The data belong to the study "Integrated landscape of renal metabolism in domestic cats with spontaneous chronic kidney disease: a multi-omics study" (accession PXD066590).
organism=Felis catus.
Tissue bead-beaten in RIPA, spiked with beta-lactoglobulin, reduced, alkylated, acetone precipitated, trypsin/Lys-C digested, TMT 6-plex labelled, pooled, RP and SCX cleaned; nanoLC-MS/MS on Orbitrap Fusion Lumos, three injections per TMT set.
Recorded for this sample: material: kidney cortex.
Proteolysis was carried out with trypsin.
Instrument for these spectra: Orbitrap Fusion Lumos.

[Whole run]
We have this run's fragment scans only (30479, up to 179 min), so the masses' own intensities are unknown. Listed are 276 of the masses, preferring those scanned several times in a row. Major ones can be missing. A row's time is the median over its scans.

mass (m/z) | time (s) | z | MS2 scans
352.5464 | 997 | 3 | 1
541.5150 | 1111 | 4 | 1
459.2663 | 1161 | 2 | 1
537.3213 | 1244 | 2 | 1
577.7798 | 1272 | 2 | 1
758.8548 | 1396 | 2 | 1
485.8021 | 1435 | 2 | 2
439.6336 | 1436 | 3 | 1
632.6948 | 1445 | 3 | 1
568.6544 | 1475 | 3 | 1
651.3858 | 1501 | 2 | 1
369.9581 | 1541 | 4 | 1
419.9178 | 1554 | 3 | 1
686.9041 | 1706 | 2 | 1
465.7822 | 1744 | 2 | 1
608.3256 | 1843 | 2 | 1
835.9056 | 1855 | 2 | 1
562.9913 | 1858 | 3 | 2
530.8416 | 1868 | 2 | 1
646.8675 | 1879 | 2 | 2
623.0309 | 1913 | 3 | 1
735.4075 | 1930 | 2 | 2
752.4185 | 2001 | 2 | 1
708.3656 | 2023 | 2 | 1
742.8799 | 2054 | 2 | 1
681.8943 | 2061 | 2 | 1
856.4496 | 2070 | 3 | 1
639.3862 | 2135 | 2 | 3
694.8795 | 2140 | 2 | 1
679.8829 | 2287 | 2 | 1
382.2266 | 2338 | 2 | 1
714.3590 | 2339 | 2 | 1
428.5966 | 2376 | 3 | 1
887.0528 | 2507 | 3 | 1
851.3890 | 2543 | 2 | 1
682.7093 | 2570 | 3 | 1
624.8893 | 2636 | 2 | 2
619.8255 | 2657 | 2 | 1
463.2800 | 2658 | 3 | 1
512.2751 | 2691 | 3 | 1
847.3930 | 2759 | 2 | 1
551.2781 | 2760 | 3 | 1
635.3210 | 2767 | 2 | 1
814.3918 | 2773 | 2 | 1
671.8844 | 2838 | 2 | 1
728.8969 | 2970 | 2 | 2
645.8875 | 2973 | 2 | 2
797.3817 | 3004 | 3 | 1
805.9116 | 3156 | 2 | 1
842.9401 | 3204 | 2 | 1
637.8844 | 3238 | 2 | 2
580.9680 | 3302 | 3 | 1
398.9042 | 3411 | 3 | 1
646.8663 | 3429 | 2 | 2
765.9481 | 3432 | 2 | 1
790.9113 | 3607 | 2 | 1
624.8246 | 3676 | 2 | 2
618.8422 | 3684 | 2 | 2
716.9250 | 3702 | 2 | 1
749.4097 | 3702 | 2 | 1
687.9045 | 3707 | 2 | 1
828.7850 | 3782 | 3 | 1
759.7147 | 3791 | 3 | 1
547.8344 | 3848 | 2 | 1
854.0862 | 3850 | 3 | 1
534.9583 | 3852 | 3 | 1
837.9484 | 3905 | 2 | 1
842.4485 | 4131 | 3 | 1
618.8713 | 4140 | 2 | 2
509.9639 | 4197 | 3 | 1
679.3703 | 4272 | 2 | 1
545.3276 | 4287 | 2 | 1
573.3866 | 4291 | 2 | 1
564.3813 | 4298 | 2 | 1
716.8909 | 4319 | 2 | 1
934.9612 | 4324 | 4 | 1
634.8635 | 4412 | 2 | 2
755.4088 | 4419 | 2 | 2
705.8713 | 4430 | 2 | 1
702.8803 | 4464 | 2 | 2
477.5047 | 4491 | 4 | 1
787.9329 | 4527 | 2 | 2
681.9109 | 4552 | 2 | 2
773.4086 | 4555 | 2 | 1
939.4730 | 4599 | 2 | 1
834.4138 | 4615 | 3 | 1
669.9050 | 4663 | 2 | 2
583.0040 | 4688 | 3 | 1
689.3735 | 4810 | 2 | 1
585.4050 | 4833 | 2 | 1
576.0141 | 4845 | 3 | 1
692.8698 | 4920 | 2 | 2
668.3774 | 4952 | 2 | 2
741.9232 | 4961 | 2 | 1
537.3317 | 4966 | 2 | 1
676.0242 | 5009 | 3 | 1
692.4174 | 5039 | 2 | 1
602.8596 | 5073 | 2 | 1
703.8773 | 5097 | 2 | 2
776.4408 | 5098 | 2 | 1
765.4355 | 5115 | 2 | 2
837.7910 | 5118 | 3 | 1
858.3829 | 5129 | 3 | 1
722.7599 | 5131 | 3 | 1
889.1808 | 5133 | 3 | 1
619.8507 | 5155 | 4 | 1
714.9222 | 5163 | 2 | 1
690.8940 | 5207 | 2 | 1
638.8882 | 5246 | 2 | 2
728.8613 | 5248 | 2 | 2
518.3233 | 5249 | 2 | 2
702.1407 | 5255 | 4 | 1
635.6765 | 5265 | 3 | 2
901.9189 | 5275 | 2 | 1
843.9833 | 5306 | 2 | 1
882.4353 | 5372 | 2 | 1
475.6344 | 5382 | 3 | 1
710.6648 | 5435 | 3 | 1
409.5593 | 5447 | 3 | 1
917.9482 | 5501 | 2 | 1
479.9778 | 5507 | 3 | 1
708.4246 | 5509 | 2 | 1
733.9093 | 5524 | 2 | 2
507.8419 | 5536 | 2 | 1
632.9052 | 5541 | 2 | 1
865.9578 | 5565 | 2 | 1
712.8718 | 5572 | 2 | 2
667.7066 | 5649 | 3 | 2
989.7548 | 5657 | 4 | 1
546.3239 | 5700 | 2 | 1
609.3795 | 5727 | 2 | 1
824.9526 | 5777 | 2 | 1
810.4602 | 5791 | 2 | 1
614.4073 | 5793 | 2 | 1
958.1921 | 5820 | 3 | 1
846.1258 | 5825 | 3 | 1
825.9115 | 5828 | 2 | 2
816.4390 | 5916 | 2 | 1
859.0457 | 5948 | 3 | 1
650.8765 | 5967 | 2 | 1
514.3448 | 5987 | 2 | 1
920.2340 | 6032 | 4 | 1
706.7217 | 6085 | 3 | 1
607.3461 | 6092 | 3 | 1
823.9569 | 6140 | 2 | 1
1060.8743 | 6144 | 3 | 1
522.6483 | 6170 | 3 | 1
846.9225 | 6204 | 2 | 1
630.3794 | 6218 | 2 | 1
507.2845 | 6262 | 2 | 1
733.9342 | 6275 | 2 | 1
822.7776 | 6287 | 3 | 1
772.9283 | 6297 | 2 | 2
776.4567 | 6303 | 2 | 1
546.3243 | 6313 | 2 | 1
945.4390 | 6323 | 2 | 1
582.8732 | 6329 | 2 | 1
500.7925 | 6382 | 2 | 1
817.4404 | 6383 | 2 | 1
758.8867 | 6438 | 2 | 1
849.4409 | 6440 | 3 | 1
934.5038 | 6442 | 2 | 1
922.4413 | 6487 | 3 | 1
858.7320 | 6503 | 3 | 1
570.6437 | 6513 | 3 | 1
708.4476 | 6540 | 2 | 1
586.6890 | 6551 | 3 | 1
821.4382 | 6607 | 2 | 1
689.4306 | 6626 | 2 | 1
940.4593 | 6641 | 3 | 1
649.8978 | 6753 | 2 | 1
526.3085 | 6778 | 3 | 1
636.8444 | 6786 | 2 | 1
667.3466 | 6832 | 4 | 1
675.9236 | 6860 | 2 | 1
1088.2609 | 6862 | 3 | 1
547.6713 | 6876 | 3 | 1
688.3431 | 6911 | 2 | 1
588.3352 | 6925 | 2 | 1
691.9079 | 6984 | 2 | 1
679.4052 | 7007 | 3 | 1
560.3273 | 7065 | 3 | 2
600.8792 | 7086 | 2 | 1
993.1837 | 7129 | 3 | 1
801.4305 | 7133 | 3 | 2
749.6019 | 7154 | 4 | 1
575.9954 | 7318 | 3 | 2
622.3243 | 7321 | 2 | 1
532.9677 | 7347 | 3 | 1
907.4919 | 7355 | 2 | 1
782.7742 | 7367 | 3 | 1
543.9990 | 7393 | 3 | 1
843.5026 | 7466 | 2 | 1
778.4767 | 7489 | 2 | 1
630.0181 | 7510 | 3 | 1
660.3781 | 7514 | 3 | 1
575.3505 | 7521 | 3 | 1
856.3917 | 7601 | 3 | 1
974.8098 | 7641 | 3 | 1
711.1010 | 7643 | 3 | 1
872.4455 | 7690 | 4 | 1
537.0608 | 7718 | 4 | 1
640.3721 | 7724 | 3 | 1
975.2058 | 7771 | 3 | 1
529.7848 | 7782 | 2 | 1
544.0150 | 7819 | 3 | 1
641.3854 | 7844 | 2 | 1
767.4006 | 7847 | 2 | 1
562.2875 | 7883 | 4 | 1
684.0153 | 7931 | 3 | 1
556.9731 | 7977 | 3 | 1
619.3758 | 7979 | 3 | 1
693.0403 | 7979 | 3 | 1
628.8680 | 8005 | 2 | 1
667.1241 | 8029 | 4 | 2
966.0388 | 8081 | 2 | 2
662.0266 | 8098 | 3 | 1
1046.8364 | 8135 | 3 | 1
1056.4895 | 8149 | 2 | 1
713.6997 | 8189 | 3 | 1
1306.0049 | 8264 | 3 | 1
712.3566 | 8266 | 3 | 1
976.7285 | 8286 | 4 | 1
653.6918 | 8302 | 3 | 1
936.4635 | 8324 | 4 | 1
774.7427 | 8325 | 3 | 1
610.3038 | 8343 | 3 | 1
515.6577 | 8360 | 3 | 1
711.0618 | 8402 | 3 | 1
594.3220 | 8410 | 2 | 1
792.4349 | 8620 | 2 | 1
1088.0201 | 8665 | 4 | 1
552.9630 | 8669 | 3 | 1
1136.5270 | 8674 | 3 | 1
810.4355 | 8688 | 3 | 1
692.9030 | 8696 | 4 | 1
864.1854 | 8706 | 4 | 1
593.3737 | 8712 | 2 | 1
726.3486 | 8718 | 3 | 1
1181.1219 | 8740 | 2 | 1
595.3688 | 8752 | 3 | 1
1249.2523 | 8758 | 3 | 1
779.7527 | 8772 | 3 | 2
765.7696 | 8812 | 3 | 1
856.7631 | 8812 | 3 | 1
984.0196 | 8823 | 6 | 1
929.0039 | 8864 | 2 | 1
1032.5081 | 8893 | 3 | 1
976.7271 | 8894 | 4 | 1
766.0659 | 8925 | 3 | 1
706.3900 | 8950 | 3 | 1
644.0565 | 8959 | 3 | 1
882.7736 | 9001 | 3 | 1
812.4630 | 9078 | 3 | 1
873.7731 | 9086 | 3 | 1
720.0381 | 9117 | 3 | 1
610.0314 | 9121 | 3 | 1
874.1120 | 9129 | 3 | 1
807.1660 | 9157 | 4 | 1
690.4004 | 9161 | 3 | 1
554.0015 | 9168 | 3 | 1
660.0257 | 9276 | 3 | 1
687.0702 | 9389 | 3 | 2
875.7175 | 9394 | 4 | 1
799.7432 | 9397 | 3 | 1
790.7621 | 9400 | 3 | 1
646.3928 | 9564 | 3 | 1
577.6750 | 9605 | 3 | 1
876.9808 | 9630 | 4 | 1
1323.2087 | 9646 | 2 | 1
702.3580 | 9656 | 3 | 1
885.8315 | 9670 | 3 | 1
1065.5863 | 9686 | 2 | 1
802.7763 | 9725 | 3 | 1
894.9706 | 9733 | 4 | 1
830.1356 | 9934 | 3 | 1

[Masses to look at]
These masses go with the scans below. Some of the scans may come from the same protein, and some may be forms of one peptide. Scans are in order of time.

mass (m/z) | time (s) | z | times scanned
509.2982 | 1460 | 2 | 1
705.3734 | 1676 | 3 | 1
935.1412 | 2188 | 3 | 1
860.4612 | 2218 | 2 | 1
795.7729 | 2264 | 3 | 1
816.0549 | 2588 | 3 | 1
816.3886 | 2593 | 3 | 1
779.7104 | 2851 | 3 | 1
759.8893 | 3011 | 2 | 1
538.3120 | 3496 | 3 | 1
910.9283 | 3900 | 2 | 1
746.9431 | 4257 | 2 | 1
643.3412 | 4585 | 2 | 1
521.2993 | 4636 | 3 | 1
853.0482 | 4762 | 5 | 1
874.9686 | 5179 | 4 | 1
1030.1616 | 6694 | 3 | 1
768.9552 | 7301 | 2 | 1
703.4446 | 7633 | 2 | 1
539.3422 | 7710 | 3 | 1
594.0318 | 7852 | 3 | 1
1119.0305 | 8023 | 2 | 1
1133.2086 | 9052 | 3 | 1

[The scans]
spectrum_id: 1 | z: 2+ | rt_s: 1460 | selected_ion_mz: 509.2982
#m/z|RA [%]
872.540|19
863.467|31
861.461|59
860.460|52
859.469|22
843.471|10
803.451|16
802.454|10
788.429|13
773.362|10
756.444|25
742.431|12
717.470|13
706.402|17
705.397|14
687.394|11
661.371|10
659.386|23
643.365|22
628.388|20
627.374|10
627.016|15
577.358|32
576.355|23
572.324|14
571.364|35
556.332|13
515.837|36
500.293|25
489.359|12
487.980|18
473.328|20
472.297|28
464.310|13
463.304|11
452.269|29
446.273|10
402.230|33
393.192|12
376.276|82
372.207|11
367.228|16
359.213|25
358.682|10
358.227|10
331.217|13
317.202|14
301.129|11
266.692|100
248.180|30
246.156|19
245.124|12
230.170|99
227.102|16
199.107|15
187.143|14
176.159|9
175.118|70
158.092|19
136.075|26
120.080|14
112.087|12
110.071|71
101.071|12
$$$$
Annotated peaks: y1 +R 175.118 | y6 659.386 | b1 +[TMT6plex]-E 359.213 | b2 +L 472.297 | b3 +V 571.364 | b4 +G 628.388 | b5 +Q 756.444 | b6 +S 843.471 | y1-NH3 158.092 | y2-NH3 245.124 | a1 331.217 | precursor-H2O²⁺ 500.293 | Q immonium 101.071 | R-NH3 immonium 112.087 | whole tag 230.170
Interpretation: [TMT6plex]-ELVGQSR - fairly confident, 95%
From: Ladinin-1 (LAD1, A0ABI7W7U8)

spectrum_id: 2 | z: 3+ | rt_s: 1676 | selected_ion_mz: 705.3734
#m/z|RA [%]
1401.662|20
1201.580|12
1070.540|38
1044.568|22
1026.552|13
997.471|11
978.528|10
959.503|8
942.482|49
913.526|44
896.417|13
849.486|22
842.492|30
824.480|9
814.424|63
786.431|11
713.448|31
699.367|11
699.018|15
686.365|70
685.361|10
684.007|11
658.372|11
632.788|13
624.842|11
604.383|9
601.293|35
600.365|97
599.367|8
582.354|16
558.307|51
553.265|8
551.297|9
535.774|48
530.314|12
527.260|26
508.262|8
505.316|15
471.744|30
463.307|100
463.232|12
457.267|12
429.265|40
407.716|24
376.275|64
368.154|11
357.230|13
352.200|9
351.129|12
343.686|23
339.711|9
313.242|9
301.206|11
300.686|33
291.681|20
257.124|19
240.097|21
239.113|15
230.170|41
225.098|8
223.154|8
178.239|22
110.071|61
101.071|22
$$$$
Annotated peaks: y1 +K[TMT6plex] 376.275 | y2 +S 463.307 | y3 +H 600.365 | y3²⁺ 300.686 | y4 +L 713.448 | y4²⁺ 357.230 | y5 +E 842.492 | y6 +A 913.526 | y6²⁺ 457.267 | y7 +M 1044.568 | b1 +[TMT6plex]-A 301.206 | b2 +Q 429.265 | b3 +E 558.307 | b4 +Q 686.365 | b5 +Q 814.424 | b6 +Q 942.482 | b7 +Q 1070.540 | b8 +M 1201.580 | b10 +AE 1401.662 | y2-H2O²⁺ 223.154 | y3-H2O 582.354 | y3-H2O²⁺ 291.681 | y5-H2O 824.480 | y7-H2O 1026.552 | a3 530.314 | a4 658.372 | a5 786.431 | precursor-H2O³⁺ 699.367 | int HS 225.098 | int QQ 257.124 | Q immonium 101.071 | H immonium 110.071 | whole tag 230.170
Interpretation: [TMT6plex]-AQEQQQQMAELHSK[TMT6plex] - confident, 99%
From: Ribosome receptor lysine/proline rich domain-containing protein (RRBP1, A0ABI7VW46)

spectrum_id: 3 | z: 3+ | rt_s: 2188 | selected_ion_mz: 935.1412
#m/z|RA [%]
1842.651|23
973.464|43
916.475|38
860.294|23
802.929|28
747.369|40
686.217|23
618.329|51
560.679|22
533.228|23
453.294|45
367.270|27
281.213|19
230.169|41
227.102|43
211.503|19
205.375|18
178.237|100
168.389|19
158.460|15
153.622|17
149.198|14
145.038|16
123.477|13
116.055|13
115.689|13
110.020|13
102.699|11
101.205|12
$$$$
Annotated peaks: y2²⁺ +K[TMT6plex]K[TMT6plex] 367.270 | y4²⁺ +GD 453.294 | y11²⁺ 802.929 | b4 618.329 | b5 +E 747.369 | b7 +PE 973.464 | whole tag 230.169
Interpretation: [TMT6plex]-SSVDEPEPEPEATEGDGDK[TMT6plex]K[TMT6plex] - fairly confident, 90%
From: PWWP domain-containing protein (HDGF, A0ABI7X3L9)

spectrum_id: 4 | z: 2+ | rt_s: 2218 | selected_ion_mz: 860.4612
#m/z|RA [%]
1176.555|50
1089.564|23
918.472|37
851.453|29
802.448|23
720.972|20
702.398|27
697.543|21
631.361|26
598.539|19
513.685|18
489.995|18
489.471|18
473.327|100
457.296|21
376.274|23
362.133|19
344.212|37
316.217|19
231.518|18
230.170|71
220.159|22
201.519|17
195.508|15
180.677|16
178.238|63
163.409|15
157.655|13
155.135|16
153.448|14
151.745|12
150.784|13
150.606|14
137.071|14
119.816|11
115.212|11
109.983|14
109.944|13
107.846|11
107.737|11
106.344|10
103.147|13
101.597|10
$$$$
Annotated peaks: y1 +K[TMT6plex] 376.274 | y2 +P 473.327 | y5 +EEA 802.448 | y8 +ATD 1089.564 | b1 +[TMT6plex]-N 344.212 | b2 +L 457.296 | b4 +SS 631.361 | b5 +A 702.398 | b7 +TD 918.472 | b9 +EE 1176.555 | a1 316.217 | precursor-H2O²⁺ 851.453 | whole tag 230.170
Interpretation: [TMT6plex]-NLSSATDEEAPK[TMT6plex] - confident, 99%
From: Ladinin-1 (LAD1, A0ABI7W7U8)

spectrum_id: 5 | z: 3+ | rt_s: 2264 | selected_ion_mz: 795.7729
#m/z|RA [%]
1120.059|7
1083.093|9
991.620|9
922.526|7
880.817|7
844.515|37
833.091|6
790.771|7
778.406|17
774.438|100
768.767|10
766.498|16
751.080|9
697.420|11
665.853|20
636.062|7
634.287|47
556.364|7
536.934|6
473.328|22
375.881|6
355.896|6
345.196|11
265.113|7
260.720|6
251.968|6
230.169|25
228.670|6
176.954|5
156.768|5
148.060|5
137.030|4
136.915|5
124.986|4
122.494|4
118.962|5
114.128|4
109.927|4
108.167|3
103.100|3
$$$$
Annotated peaks: y2 +PK[TMT6plex] 473.328 | b1 +[TMT6plex]-D 345.196 | b4 +SSD 634.287 | b9²⁺ 665.853 | b11²⁺ +PQ 778.406 | y3-CH4SO 556.364 | y5-CH4SO 766.498 | precursor-CH4SO³⁺ 774.438 | int PGQGK[TMT6plex] 697.420 | whole tag 230.169
Interpretation: [TMT6plex]-DSSDPGQGK[TMT6plex]PQPLM[Oxidation]PK[TMT6plex] - fairly confident, 90%
From: Ladinin-1 (LAD1, A0ABI7W7U8)

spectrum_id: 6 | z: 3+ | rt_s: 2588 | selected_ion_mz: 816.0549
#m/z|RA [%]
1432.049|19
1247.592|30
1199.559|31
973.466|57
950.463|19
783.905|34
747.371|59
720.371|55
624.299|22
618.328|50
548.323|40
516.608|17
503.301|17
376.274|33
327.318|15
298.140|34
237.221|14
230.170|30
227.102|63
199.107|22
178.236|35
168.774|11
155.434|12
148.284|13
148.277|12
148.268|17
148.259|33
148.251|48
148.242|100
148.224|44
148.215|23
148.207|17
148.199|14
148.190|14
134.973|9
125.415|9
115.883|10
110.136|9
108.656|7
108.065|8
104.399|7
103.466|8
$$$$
Relative to scan 3, the neutral mass is about 357.26 Da lighter. The peaks in common include scan 3's b4, b5 and b7. Moved by the same mass, divided by the ion's charge: that scan's y11²⁺ to 624.299 (y10²⁺ here).
Annotated peaks: y1 +K[TMT6plex] 376.274 | y3 +GD 548.323 | y5 +GD 720.371 | y7 +TE 950.463 | y10 +PEA 1247.592 | y10²⁺ 624.299 | b3 +[TMT6plex]-SSV 503.301 | b4 +D 618.328 | b5 +E 747.371 | b7 +PE 973.466 | b9 +PE 1199.559 | int PEA 298.140 | whole tag 230.170
Interpretation: [TMT6plex]-SSVDEPEPEPEATEGDGDK[TMT6plex] - confident, 99%
From: PWWP domain-containing protein (HDGF, A0ABI7X3L9)

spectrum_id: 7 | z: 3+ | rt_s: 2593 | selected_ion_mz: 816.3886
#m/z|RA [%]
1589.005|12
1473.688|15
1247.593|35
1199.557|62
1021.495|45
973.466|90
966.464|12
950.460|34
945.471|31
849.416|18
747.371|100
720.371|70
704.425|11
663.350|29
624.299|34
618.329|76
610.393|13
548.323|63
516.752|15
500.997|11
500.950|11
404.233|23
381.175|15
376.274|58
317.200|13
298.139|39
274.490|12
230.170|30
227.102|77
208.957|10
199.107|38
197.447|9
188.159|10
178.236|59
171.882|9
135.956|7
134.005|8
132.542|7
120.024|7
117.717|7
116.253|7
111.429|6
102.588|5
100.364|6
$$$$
Annotated peaks: y1 +K[TMT6plex] 376.274 | y3 +GD 548.323 | y4 +D 663.350 | y5 +G 720.371 | y6 +E 849.416 | y7 +T 950.460 | y8 +A 1021.495 | y10 +PE 1247.593 | y10²⁺ 624.299 | y12 +PE 1473.688 | b1 +[TMT6plex]-S 317.200 | b2 +S 404.233 | b4 +VD 618.329 | b5 +E 747.371 | b7 +PE 973.466 | b9 +PE 1199.557 | a7 945.471 | int EP-CO 199.107 | int EP 227.102 | int PEA 298.139 | whole tag 230.170
Interpretation: [TMT6plex]-SSVDEPEPEPEATEGDGDK[TMT6plex] at M+1 - confident, 99%
From: PWWP domain-containing protein (HDGF, A0ABI7X3L9)

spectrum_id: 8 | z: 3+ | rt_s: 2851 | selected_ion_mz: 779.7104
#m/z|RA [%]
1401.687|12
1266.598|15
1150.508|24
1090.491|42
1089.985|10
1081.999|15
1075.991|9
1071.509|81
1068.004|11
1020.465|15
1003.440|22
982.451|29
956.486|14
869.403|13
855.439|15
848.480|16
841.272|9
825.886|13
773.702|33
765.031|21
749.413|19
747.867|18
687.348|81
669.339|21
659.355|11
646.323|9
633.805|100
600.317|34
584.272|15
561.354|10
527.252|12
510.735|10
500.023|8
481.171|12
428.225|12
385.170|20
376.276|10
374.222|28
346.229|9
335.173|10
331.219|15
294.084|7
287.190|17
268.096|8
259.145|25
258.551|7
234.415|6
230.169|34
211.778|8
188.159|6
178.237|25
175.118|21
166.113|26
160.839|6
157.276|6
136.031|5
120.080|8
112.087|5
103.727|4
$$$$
Annotated peaks: y1 +R 175.118 | y2 +R 331.219 | y2²⁺ 166.113 | y4²⁺ +GE 259.145 | y5 +E 646.323 | y9 1020.465 | y9²⁺ 510.735 | y10²⁺ +F 584.272 | y11 +V 1266.598 | y11²⁺ 633.805 | y15²⁺ 825.886 | y16²⁺ +S 869.403 | y18²⁺ +PE 982.451 | b1 +[TMT6plex]-G 287.190 | b2 +S 374.222 | b4 +PE 600.317 | b5 +S 687.348 | b7 +PA 855.439 | b8 +T 956.486 | b9 +D 1071.509 | b19²⁺ 1081.999 | y9-NH3 1003.440 | y10-NH3 1150.508 | b5-H2O 669.339 | a2 346.229 | a5 659.355 | precursor-H2O³⁺ 773.702 | int ESPA 385.170 | R-NH3 immonium 112.087 | F immonium 120.080 | whole tag 230.169
Interpretation: [TMT6plex]-GSPESPATDVFGSTEEGERR - confident, 99%
From: PCI domain-containing protein (PSMD12, A0ABI8A307)

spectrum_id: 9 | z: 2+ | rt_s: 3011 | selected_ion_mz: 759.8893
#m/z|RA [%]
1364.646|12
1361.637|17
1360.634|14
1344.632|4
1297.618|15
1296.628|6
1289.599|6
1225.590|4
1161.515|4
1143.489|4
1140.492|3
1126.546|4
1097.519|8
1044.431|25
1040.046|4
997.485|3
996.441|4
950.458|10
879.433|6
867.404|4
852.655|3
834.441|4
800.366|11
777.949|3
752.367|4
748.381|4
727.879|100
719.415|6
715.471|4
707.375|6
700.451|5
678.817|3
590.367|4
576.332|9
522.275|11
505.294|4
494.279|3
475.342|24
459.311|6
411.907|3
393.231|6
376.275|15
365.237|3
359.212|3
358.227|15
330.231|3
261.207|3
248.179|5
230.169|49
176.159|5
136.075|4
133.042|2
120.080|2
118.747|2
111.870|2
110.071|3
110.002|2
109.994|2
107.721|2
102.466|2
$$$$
Annotated peaks: y1 +K[TMT6plex] 376.275 | y2 +V 475.342 | y3 +D 590.367 | y4 +E 719.415 | y5 +D 834.441 | y6 +Y 997.485 | y7 +E 1126.546 | b1 +[TMT6plex]-Y 393.231 | b2 +E 522.275 | b4 +YD 800.366 | b6 +ED 1044.431 | b7 +V 1143.489 | a1 365.237 | a2 494.279 | Y immonium 136.075 | whole tag 230.169
Interpretation: [TMT6plex]-YEYDEDVK[TMT6plex] - confident, 99%
From: Triosephosphate isomerase (USP5, A0ABI7XRR2)

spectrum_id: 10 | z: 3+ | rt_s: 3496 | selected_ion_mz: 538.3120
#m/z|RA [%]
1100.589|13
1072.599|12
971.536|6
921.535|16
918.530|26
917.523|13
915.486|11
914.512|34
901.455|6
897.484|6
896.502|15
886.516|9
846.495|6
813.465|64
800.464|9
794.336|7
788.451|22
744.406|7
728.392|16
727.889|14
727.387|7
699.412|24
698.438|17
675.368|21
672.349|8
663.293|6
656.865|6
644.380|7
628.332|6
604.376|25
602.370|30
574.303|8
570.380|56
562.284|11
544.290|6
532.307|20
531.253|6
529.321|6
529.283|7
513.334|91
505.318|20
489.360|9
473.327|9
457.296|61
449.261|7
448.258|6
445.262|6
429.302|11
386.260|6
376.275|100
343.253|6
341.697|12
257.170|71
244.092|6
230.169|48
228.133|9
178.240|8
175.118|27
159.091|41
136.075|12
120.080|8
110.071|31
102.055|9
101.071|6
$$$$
Annotated peaks: y1 +K[TMT6plex] 376.275 | y2 +H 513.334 | y2²⁺ 257.170 | y3 +W 699.412 | y4 +T 800.464 | y5 +D 915.486 | y9²⁺ 656.865 | b3 +[TMT6plex]-AGV 457.296 | b4 +I 570.380 | b5 +Q 698.438 | b6 +D 813.465 | b7 +T 914.512 | b8 +W 1100.589 | y3-NH3²⁺ 341.697 | b7-H2O 896.502 | b7-NH3 897.484 | a3 429.302 | a7 886.516 | a8 1072.599 | precursor-H2O³⁺ 532.307 | int QD 244.092 | Q immonium 101.071 | H immonium 110.071 | W immonium 159.091 | whole tag 230.169
Interpretation: [TMT6plex]-AGVIQDTWHK[TMT6plex] - confident, 99%
From: Ribosome receptor lysine/proline rich domain-containing protein (RRBP1, A0ABI7VW46)

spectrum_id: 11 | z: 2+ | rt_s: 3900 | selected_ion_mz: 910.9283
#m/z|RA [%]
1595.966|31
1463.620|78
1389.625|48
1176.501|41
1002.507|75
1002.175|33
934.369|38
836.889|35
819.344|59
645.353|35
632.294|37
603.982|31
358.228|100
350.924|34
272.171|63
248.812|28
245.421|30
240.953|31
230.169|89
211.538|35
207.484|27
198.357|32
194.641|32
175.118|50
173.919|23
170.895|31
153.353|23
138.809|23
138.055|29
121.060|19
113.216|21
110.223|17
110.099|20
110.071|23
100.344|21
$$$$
Annotated peaks: y1 +R 175.118 | y6 819.344 | y7 +D 934.369 | y9 +LE 1176.501 | y11 +WT 1463.620 | b1 +[TMT6plex]-Q 358.228 | b3 +WT 645.353 | b6 +LED 1002.507 | b9 +EEE 1389.625 | whole tag 230.169
Interpretation: [TMT6plex]-QWTLEDEEEQER - confident, 99%
From: Ladinin-1 (LAD1, A0ABI7W7U8)

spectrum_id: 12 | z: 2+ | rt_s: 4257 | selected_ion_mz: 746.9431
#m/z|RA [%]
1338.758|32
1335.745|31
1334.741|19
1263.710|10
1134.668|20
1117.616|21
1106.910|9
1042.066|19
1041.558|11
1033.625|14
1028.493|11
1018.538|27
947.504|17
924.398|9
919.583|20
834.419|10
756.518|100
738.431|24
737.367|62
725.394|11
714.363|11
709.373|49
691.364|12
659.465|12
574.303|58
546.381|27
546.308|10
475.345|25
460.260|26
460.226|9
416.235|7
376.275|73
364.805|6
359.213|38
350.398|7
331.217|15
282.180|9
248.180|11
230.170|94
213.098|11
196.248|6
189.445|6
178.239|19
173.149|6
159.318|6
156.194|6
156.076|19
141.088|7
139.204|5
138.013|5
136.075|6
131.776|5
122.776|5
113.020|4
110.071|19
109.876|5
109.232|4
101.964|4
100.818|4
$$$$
Annotated peaks: y1 +K[TMT6plex] 376.275 | y2 +V 475.345 | y3 +A 546.381 | y4 +L 659.465 | y5 +P 756.518 | y6 +Y 919.583 | y7 +N 1033.625 | y8 +T 1134.668 | b1 +[TMT6plex]-E 359.213 | b2 +T 460.260 | b3 +N 574.303 | b4 +Y 737.367 | b5 +P 834.419 | b6 +L 947.504 | b7 +A 1018.538 | b8 +V 1117.616 | a1 331.217 | a3 546.308 | a4 709.373 | precursor-NH3²⁺ 738.431 | int PLA 282.180 | Y immonium 136.075 | whole tag 230.170
Interpretation: [TMT6plex]-ETNYPLAVK[TMT6plex] - confident, 99%
From: Triosephosphate isomerase (USP5, A0ABI7XRR2)

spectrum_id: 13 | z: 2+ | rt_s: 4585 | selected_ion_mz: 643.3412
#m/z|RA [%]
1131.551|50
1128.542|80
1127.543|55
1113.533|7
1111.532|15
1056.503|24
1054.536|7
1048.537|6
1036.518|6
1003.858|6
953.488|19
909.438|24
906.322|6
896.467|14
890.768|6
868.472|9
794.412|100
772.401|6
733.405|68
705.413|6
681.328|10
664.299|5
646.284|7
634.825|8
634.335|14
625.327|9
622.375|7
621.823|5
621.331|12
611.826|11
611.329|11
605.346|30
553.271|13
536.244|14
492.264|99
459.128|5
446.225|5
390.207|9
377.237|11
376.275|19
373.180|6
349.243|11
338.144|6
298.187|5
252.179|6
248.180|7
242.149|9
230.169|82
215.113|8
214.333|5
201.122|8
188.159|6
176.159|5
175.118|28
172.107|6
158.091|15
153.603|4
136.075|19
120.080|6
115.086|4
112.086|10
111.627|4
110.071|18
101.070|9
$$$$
Annotated peaks: nothing assigned
Interpretation: unidentified

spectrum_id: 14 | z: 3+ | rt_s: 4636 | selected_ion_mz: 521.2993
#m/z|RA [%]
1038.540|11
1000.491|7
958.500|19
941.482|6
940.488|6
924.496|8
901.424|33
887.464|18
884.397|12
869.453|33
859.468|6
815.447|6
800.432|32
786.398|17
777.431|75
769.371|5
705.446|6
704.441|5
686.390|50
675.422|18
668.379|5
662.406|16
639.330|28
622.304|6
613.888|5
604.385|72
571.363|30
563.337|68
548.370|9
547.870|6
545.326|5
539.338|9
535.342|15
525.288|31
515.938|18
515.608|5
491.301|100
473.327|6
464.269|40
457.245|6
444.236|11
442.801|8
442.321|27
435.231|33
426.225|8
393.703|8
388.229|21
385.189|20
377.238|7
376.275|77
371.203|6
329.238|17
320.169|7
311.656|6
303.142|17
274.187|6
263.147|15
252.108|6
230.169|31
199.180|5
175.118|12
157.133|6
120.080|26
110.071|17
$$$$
Annotated peaks: y1 +K[TMT6plex] 376.275 | y2 +D 491.301 | y3 +L 604.385 | y4 +A 675.422 | b1 +[TMT6plex]-V 329.238 | b2 +L 442.321 | b3 +E 571.363 | b4 +D 686.390 | b5 +N 800.432 | b6 +S 887.464 | b7 +A 958.500 | y6-NH3 859.468 | b4-H2O 668.379 | b6-H2O 869.453 | b7-H2O 940.488 | b7-NH3 941.482 | whole tag 230.169
Interpretation: [TMT6plex]-VLEDNSALDK[TMT6plex] - confident, 99%
From: Dipeptidyl peptidase 4 (DPP4, Q9N2I7)

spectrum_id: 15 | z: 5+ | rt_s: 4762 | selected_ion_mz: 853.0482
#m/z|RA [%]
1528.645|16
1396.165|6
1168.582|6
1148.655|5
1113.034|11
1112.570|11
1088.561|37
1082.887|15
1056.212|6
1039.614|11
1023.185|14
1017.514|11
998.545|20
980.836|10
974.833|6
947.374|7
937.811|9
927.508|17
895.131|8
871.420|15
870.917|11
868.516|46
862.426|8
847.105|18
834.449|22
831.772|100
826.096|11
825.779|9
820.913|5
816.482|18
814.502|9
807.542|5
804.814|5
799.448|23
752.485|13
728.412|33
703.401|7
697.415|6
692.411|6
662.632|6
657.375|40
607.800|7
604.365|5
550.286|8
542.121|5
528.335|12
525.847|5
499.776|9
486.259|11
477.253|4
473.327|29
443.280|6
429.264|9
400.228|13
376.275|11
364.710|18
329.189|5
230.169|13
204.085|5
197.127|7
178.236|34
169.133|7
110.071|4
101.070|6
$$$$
Annotated peaks: y1 +K[TMT6plex] 376.275 | y2 +P 473.327 | y3 +M 604.365 | y5 +PL 814.502 | y7 +PQ 1039.614 | y12²⁺ 868.516 | y22³⁺ 937.811 | y24³⁺ +QQ 1023.185 | y25³⁺ +V 1056.212 | y26³⁺ +P 1088.561 | b2 +[TMT6plex]-QA 429.264 | b3 +V 528.335 | b4 +E 657.375 | b5 +A 728.412 | b6 +A 799.448 | b7 +Q 927.508 | b8 +A 998.545 | int PGQGK[TMT6plex] 697.415 | Q immonium 101.070 | whole tag 230.169
Interpretation: [TMT6plex]-QAVEAAQAPVQQEAEEGRDSSDPGQGK[TMT6plex]PQPLMPK[TMT6plex] - fairly confident, 90%
From: Ladinin-1 (LAD1, A0ABI7W7U8)

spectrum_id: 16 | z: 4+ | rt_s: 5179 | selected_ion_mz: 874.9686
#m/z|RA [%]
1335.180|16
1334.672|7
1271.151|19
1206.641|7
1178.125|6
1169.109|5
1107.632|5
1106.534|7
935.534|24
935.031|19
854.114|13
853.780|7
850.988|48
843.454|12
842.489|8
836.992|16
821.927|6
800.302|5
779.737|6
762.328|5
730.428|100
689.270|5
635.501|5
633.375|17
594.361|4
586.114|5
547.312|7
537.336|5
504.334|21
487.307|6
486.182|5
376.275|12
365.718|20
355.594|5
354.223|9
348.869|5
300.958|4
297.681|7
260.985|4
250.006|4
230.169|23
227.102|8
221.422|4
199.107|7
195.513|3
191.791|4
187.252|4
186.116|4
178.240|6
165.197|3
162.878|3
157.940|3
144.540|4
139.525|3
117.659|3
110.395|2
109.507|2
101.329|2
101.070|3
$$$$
Annotated peaks: y1 +K[TMT6plex] 376.275 | y2 +Q 504.334 | y3 +E 633.375 | y4 +P 730.428 | y4²⁺ 365.718 | b3 +[TMT6plex]-LGH 537.336 | b4 +G 594.361 | b4²⁺ 297.681 | b5²⁺ +L 354.223 | b9²⁺ 547.312 | b12²⁺ +YSK[TMT6plex] 850.988 | b14²⁺ +PA 935.031 | b22²⁺ 1334.672 | y2-NH3 487.307 | b19-NH3²⁺ 1169.109 | int PE-CO 199.107 | int PE 227.102 | int PESGD 486.182 | Q immonium 101.070 | whole tag 230.169 | b14²⁺ M+1 935.534 | b22²⁺ M+1 1335.180
Interpretation: [TMT6plex]-LGHGLLSGEYSK[TMT6plex]PAPESGDGEQVPEQK[TMT6plex] - fairly confident, 90%
From: Triosephosphate isomerase (USP5, A0ABI7XRR2)

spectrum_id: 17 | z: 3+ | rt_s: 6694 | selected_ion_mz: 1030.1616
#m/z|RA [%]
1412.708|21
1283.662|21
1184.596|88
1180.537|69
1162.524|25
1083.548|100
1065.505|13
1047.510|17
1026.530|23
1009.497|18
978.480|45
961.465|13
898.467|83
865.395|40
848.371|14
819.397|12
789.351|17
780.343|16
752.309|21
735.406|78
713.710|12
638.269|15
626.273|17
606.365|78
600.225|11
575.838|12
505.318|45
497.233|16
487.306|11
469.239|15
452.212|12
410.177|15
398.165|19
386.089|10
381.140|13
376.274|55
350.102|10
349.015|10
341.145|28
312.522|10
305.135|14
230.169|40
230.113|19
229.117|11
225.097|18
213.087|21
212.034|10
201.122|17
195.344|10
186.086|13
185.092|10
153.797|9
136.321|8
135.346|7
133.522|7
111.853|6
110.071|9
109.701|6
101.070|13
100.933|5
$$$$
Annotated peaks: y1 +K[TMT6plex] 376.274 | y2 +E 505.318 | y3 +T 606.365 | y4 +E 735.406 | y5 +Y 898.467 | y6 +Q 1026.530 | y7 +G 1083.548 | y8 +T 1184.596 | y9 +V 1283.662 | y10 +E 1412.708 | b2 +HS 225.097 | b4 +QG 410.177 | b6 +PM 638.269 | b7 +N 752.309 | b8 +L 865.395 | b9 +L 978.480 | b10 +S 1065.505 | b11 +D 1180.537 | b15²⁺ 789.351 | y2-H2O 487.306 | y6-NH3 1009.497 | b8-NH3 848.371 | b11-H2O 1162.524 | b15-H2O²⁺ 780.343 | int DP-CO 185.092 | int QG 186.086 | int LS 201.122 | int DP 213.087 | int VE 229.117 | int PDQ 341.145 | int PDQG 398.165 | int PDQGV 497.233 | int PDQGVE 626.273 | Q immonium 101.070 | H immonium 110.071 | whole tag 230.169
Interpretation: HSQGPMNLLSDPDQGVEVTGQYETEK[TMT6plex] - confident, 99%
From: Inter-alpha-trypsin inhibitor heavy chain 4 (ITIH4, A0ABI7XZM6)

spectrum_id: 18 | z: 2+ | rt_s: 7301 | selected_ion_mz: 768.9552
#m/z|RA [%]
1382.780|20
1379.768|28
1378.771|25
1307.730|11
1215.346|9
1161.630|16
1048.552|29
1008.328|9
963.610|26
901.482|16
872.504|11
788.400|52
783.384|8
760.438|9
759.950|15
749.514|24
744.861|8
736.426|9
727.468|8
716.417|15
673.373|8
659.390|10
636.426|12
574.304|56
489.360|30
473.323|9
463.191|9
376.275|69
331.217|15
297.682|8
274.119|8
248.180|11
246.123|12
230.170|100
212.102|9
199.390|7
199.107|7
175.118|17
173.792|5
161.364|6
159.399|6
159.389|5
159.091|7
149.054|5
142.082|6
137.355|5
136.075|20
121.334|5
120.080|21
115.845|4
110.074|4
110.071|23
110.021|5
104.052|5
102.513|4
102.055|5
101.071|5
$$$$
Annotated peaks: y1 +K[TMT6plex] 376.275 | y2 +I 489.360 | y3 +F 636.426 | y4 +L 749.514 | y6 +VD 963.610 | b1 +[TMT6plex]-T 331.217 | b3 +QD 574.304 | b4 +V 673.373 | b5 +D 788.400 | b6 +L 901.482 | b7 +F 1048.552 | b8 +I 1161.630 | precursor-H2O²⁺ 759.950 | precursor-NH3²⁺ 760.438 | Q immonium 101.071 | F immonium 120.080 | whole tag 230.170
Interpretation: [TMT6plex]-TQDVDLFIK[TMT6plex] - confident, 99%
From: O-phosphoseryl-tRNA(Sec) selenium transferase (SEPSECS, A0ABI7Z5S2)

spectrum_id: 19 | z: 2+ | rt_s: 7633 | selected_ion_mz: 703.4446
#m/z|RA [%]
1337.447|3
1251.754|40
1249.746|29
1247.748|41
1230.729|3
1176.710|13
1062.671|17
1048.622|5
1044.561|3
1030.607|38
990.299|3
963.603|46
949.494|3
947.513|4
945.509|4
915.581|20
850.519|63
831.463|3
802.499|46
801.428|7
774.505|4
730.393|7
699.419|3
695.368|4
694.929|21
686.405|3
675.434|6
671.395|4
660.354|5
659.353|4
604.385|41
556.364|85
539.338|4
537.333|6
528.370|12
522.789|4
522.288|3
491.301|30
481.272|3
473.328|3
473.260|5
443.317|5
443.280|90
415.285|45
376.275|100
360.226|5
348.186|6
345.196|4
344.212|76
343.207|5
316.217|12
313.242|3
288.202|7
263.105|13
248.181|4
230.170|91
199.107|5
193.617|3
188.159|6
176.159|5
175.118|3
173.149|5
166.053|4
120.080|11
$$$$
Annotated peaks: y1 +K[TMT6plex] 376.275 | y2 +D 491.301 | y3 +I 604.385 | y5 +FV 850.519 | y6 +I 963.603 | y7 +V 1062.671 | b1 +[TMT6plex]-N 344.212 | b2 +V 443.280 | b3 +I 556.364 | b5 +FV 802.499 | b6 +I 915.581 | b7 +D 1030.607 | b3-NH3 539.338 | b4-NH3 686.405 | a1 316.217 | a2 415.285 | a3 528.370 | a5 774.505 | precursor-NH3²⁺ 694.929 | int VIF 360.226 | F immonium 120.080 | whole tag 230.170
Interpretation: [TMT6plex]-NVIFVIDK[TMT6plex] - confident, 99%
From: Inter-alpha-trypsin inhibitor heavy chain 4 (ITIH4, A0ABI7XZM6)

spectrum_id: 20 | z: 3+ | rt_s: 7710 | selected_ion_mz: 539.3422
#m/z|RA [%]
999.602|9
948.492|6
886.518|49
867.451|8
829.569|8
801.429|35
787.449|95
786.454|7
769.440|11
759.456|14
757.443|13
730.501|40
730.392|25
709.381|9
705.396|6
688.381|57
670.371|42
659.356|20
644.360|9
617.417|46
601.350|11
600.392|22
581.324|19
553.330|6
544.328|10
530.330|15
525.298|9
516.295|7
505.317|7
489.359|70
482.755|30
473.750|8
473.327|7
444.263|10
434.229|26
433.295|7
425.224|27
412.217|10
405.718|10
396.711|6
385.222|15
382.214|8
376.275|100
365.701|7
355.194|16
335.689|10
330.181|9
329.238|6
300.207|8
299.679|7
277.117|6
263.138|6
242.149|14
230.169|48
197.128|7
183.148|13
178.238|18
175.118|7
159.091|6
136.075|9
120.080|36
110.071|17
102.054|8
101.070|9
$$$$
Annotated peaks: y1 +K[TMT6plex] 376.275 | y2 +L 489.359 | y3 +Q 617.417 | y4 +L 730.501 | y5 +V 829.569 | b3 +[TMT6plex]-SNL 544.328 | b4 +G 601.350 | b5 +S 688.381 | b6 +V 787.449 | b7 +V 886.518 | b8 +L 999.602 | y3-NH3 600.392 | b5-H2O 670.371 | b6-H2O 769.440 | a6 759.456 | int LQ 242.149 | Q immonium 101.070 | whole tag 230.169
Interpretation: [TMT6plex]-SNLGSVVLQLK[TMT6plex] - confident, 99%
From: RNA helicase (DHX15, A0ABI7YXM1)

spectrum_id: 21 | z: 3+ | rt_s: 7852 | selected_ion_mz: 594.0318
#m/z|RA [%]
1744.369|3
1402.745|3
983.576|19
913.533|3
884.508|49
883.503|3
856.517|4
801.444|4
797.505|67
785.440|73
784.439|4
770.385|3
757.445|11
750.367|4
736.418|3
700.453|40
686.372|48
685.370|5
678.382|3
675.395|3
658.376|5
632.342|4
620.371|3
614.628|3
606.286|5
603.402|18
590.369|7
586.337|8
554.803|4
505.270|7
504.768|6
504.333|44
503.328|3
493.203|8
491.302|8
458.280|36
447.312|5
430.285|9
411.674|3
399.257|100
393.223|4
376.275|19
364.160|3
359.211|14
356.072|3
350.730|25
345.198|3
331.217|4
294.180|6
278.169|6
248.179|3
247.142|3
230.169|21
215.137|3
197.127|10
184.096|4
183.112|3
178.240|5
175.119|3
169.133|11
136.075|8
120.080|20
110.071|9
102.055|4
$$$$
Annotated peaks: y1 +K[TMT6plex] 376.275 | y2 +A 447.312 | y3 +G 504.333 | y4 +V 603.402 | y5 +P 700.453 | y5²⁺ 350.730 | y6 +P 797.505 | y6²⁺ 399.257 | b1 +[TMT6plex]-E 359.211 | b2 +V 458.280 | b4 +PM 686.372 | b5 +V 785.440 | b6 +V 884.508 | b7 +V 983.576 | a1 331.217 | a2 430.285 | a4 658.376 | a5 757.445 | a6 856.517 | int VP-CO 169.133 | int VP 197.127 | int VPP 294.180 | E immonium 102.055 | whole tag 230.169
Interpretation: [TMT6plex]-EVPMVVVPPVGAK[TMT6plex] - confident, 99%
From: Ribosome receptor lysine/proline rich domain-containing protein (RRBP1, A0ABI7VW46)

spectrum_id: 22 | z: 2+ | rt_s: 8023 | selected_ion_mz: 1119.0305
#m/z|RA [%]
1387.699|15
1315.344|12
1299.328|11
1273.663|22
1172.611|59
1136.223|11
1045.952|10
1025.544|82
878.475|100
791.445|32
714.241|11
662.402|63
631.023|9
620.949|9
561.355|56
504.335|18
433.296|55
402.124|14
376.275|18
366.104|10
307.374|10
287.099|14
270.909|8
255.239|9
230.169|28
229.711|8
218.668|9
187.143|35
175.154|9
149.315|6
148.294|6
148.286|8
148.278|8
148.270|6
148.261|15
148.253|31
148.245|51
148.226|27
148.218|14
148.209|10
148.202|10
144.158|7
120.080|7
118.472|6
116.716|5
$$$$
Annotated peaks: nothing assigned
Interpretation: unknown

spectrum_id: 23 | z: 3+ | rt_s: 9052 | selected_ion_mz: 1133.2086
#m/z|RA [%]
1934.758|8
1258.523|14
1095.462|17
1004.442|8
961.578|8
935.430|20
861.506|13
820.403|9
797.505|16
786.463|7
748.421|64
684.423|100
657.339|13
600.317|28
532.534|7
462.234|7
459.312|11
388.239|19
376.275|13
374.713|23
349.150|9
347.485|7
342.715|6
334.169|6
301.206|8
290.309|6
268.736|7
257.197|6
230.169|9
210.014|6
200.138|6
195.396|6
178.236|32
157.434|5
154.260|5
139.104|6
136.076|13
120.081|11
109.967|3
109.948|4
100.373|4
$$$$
Annotated peaks: y1 +K[TMT6plex] 376.275 | y4 +PQM[Oxidation] 748.421 | y4²⁺ 374.713 | y5 +I 861.506 | b1 +[TMT6plex]-A 301.206 | b2 +S 388.239 | b4 +PD 600.317 | b5 +G 657.339 | b6 +Y 820.403 | b7 +D 935.430 | b8 +C[Carbamidomethyl] 1095.462 | b9 +Y 1258.523 | y2-CH4SO 459.312 | y4-CH4SO 684.423 | y4-CH4SO²⁺ 342.715 | y5-CH4SO 797.505 | int FSN 349.150 | int FSNI 462.234 | F immonium 120.081 | Y immonium 136.076 | whole tag 230.169
Interpretation: [TMT6plex]-ASPDGYDC[Carbamidomethyl]YFDNVGGEFSNIVIPQM[Oxidation]K[TMT6plex] - fairly confident, 90%
From: Prostaglandin reductase 1 (PTGR1, A0ABI7WHF4)

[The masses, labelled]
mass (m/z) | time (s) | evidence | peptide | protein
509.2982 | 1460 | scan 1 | [TMT6plex]-ELVGQSR | LAD1
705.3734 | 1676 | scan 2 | [TMT6plex]-AQEQQQQMAELHSK[TMT6plex] | RRBP1
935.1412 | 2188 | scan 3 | [TMT6plex]-SSVDEPEPEPEATEGDGDK[TMT6plex]K[TMT6plex] | HDGF
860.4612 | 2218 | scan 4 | [TMT6plex]-NLSSATDEEAPK[TMT6plex] | LAD1
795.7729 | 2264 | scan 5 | [TMT6plex]-DSSDPGQGK[TMT6plex]PQPLM[Oxidation]PK[TMT6plex] | LAD1
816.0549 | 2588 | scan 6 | [TMT6plex]-SSVDEPEPEPEATEGDGDK[TMT6plex] | HDGF
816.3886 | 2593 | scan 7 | [TMT6plex]-SSVDEPEPEPEATEGDGDK[TMT6plex] at M+1 | HDGF
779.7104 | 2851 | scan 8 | [TMT6plex]-GSPESPATDVFGSTEEGERR | PSMD12
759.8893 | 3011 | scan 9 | [TMT6plex]-YEYDEDVK[TMT6plex] | USP5
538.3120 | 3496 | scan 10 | [TMT6plex]-AGVIQDTWHK[TMT6plex] | RRBP1
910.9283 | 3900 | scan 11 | [TMT6plex]-QWTLEDEEEQER | LAD1
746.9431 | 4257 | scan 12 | [TMT6plex]-ETNYPLAVK[TMT6plex] | USP5
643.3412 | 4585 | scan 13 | unassigned | -
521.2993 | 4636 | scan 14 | [TMT6plex]-VLEDNSALDK[TMT6plex] | DPP4
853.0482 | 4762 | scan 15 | [TMT6plex]-QAVEAAQAPVQQEAEEGRDSSDPGQGK[TMT6plex]PQPLMPK[TMT6plex] | LAD1
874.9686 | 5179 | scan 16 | [TMT6plex]-LGHGLLSGEYSK[TMT6plex]PAPESGDGEQVPEQK[TMT6plex] | USP5
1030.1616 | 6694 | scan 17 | HSQGPMNLLSDPDQGVEVTGQYETEK[TMT6plex] | ITIH4
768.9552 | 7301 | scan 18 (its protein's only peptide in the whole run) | [TMT6plex]-TQDVDLFIK[TMT6plex] | SEPSECS (rests on one peptide)
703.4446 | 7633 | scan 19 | [TMT6plex]-NVIFVIDK[TMT6plex] | ITIH4
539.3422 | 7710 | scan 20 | [TMT6plex]-SNLGSVVLQLK[TMT6plex] | DHX15
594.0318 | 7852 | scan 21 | [TMT6plex]-EVPMVVVPPVGAK[TMT6plex] | RRBP1
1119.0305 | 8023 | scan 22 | unassigned | -
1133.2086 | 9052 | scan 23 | [TMT6plex]-ASPDGYDC[Carbamidomethyl]YFDNVGGEFSNIVIPQM[Oxidation]K[TMT6plex] | PTGR1

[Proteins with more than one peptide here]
- Scans 1, 4, 5, 11 and 15: 5 peptides of Ladinin-1 (LAD1, A0ABI7W7U8). These scans cover residues 22-33, 41-52, 101-134 and 445-451 of its 514 residues.
- Scans 2, 10 and 21: 3 peptides of Ribosome receptor lysine/proline rich domain-containing protein (RRBP1, A0ABI7VW46). These scans cover residues 282-294, 745-754 and 975-988 of its 1474 residues.
- Scans 3, 6 and 7: 2 peptides of PWWP domain-containing protein (HDGF, A0ABI7X3L9). These scans cover residues 107-126 of its 239 residues.
- Scans 9, 12 and 16: 3 peptides of Triosephosphate isomerase (USP5, A0ABI7XRR2). These scans cover residues 147-154, 272-280 and 413-439 of its 1090 residues.
- Scans 17 and 19: 2 peptides of Inter-alpha-trypsin inhibitor heavy chain 4 (ITIH4, A0ABI7XZM6). These scans cover residues 328-335 and 810-835 of its 988 residues.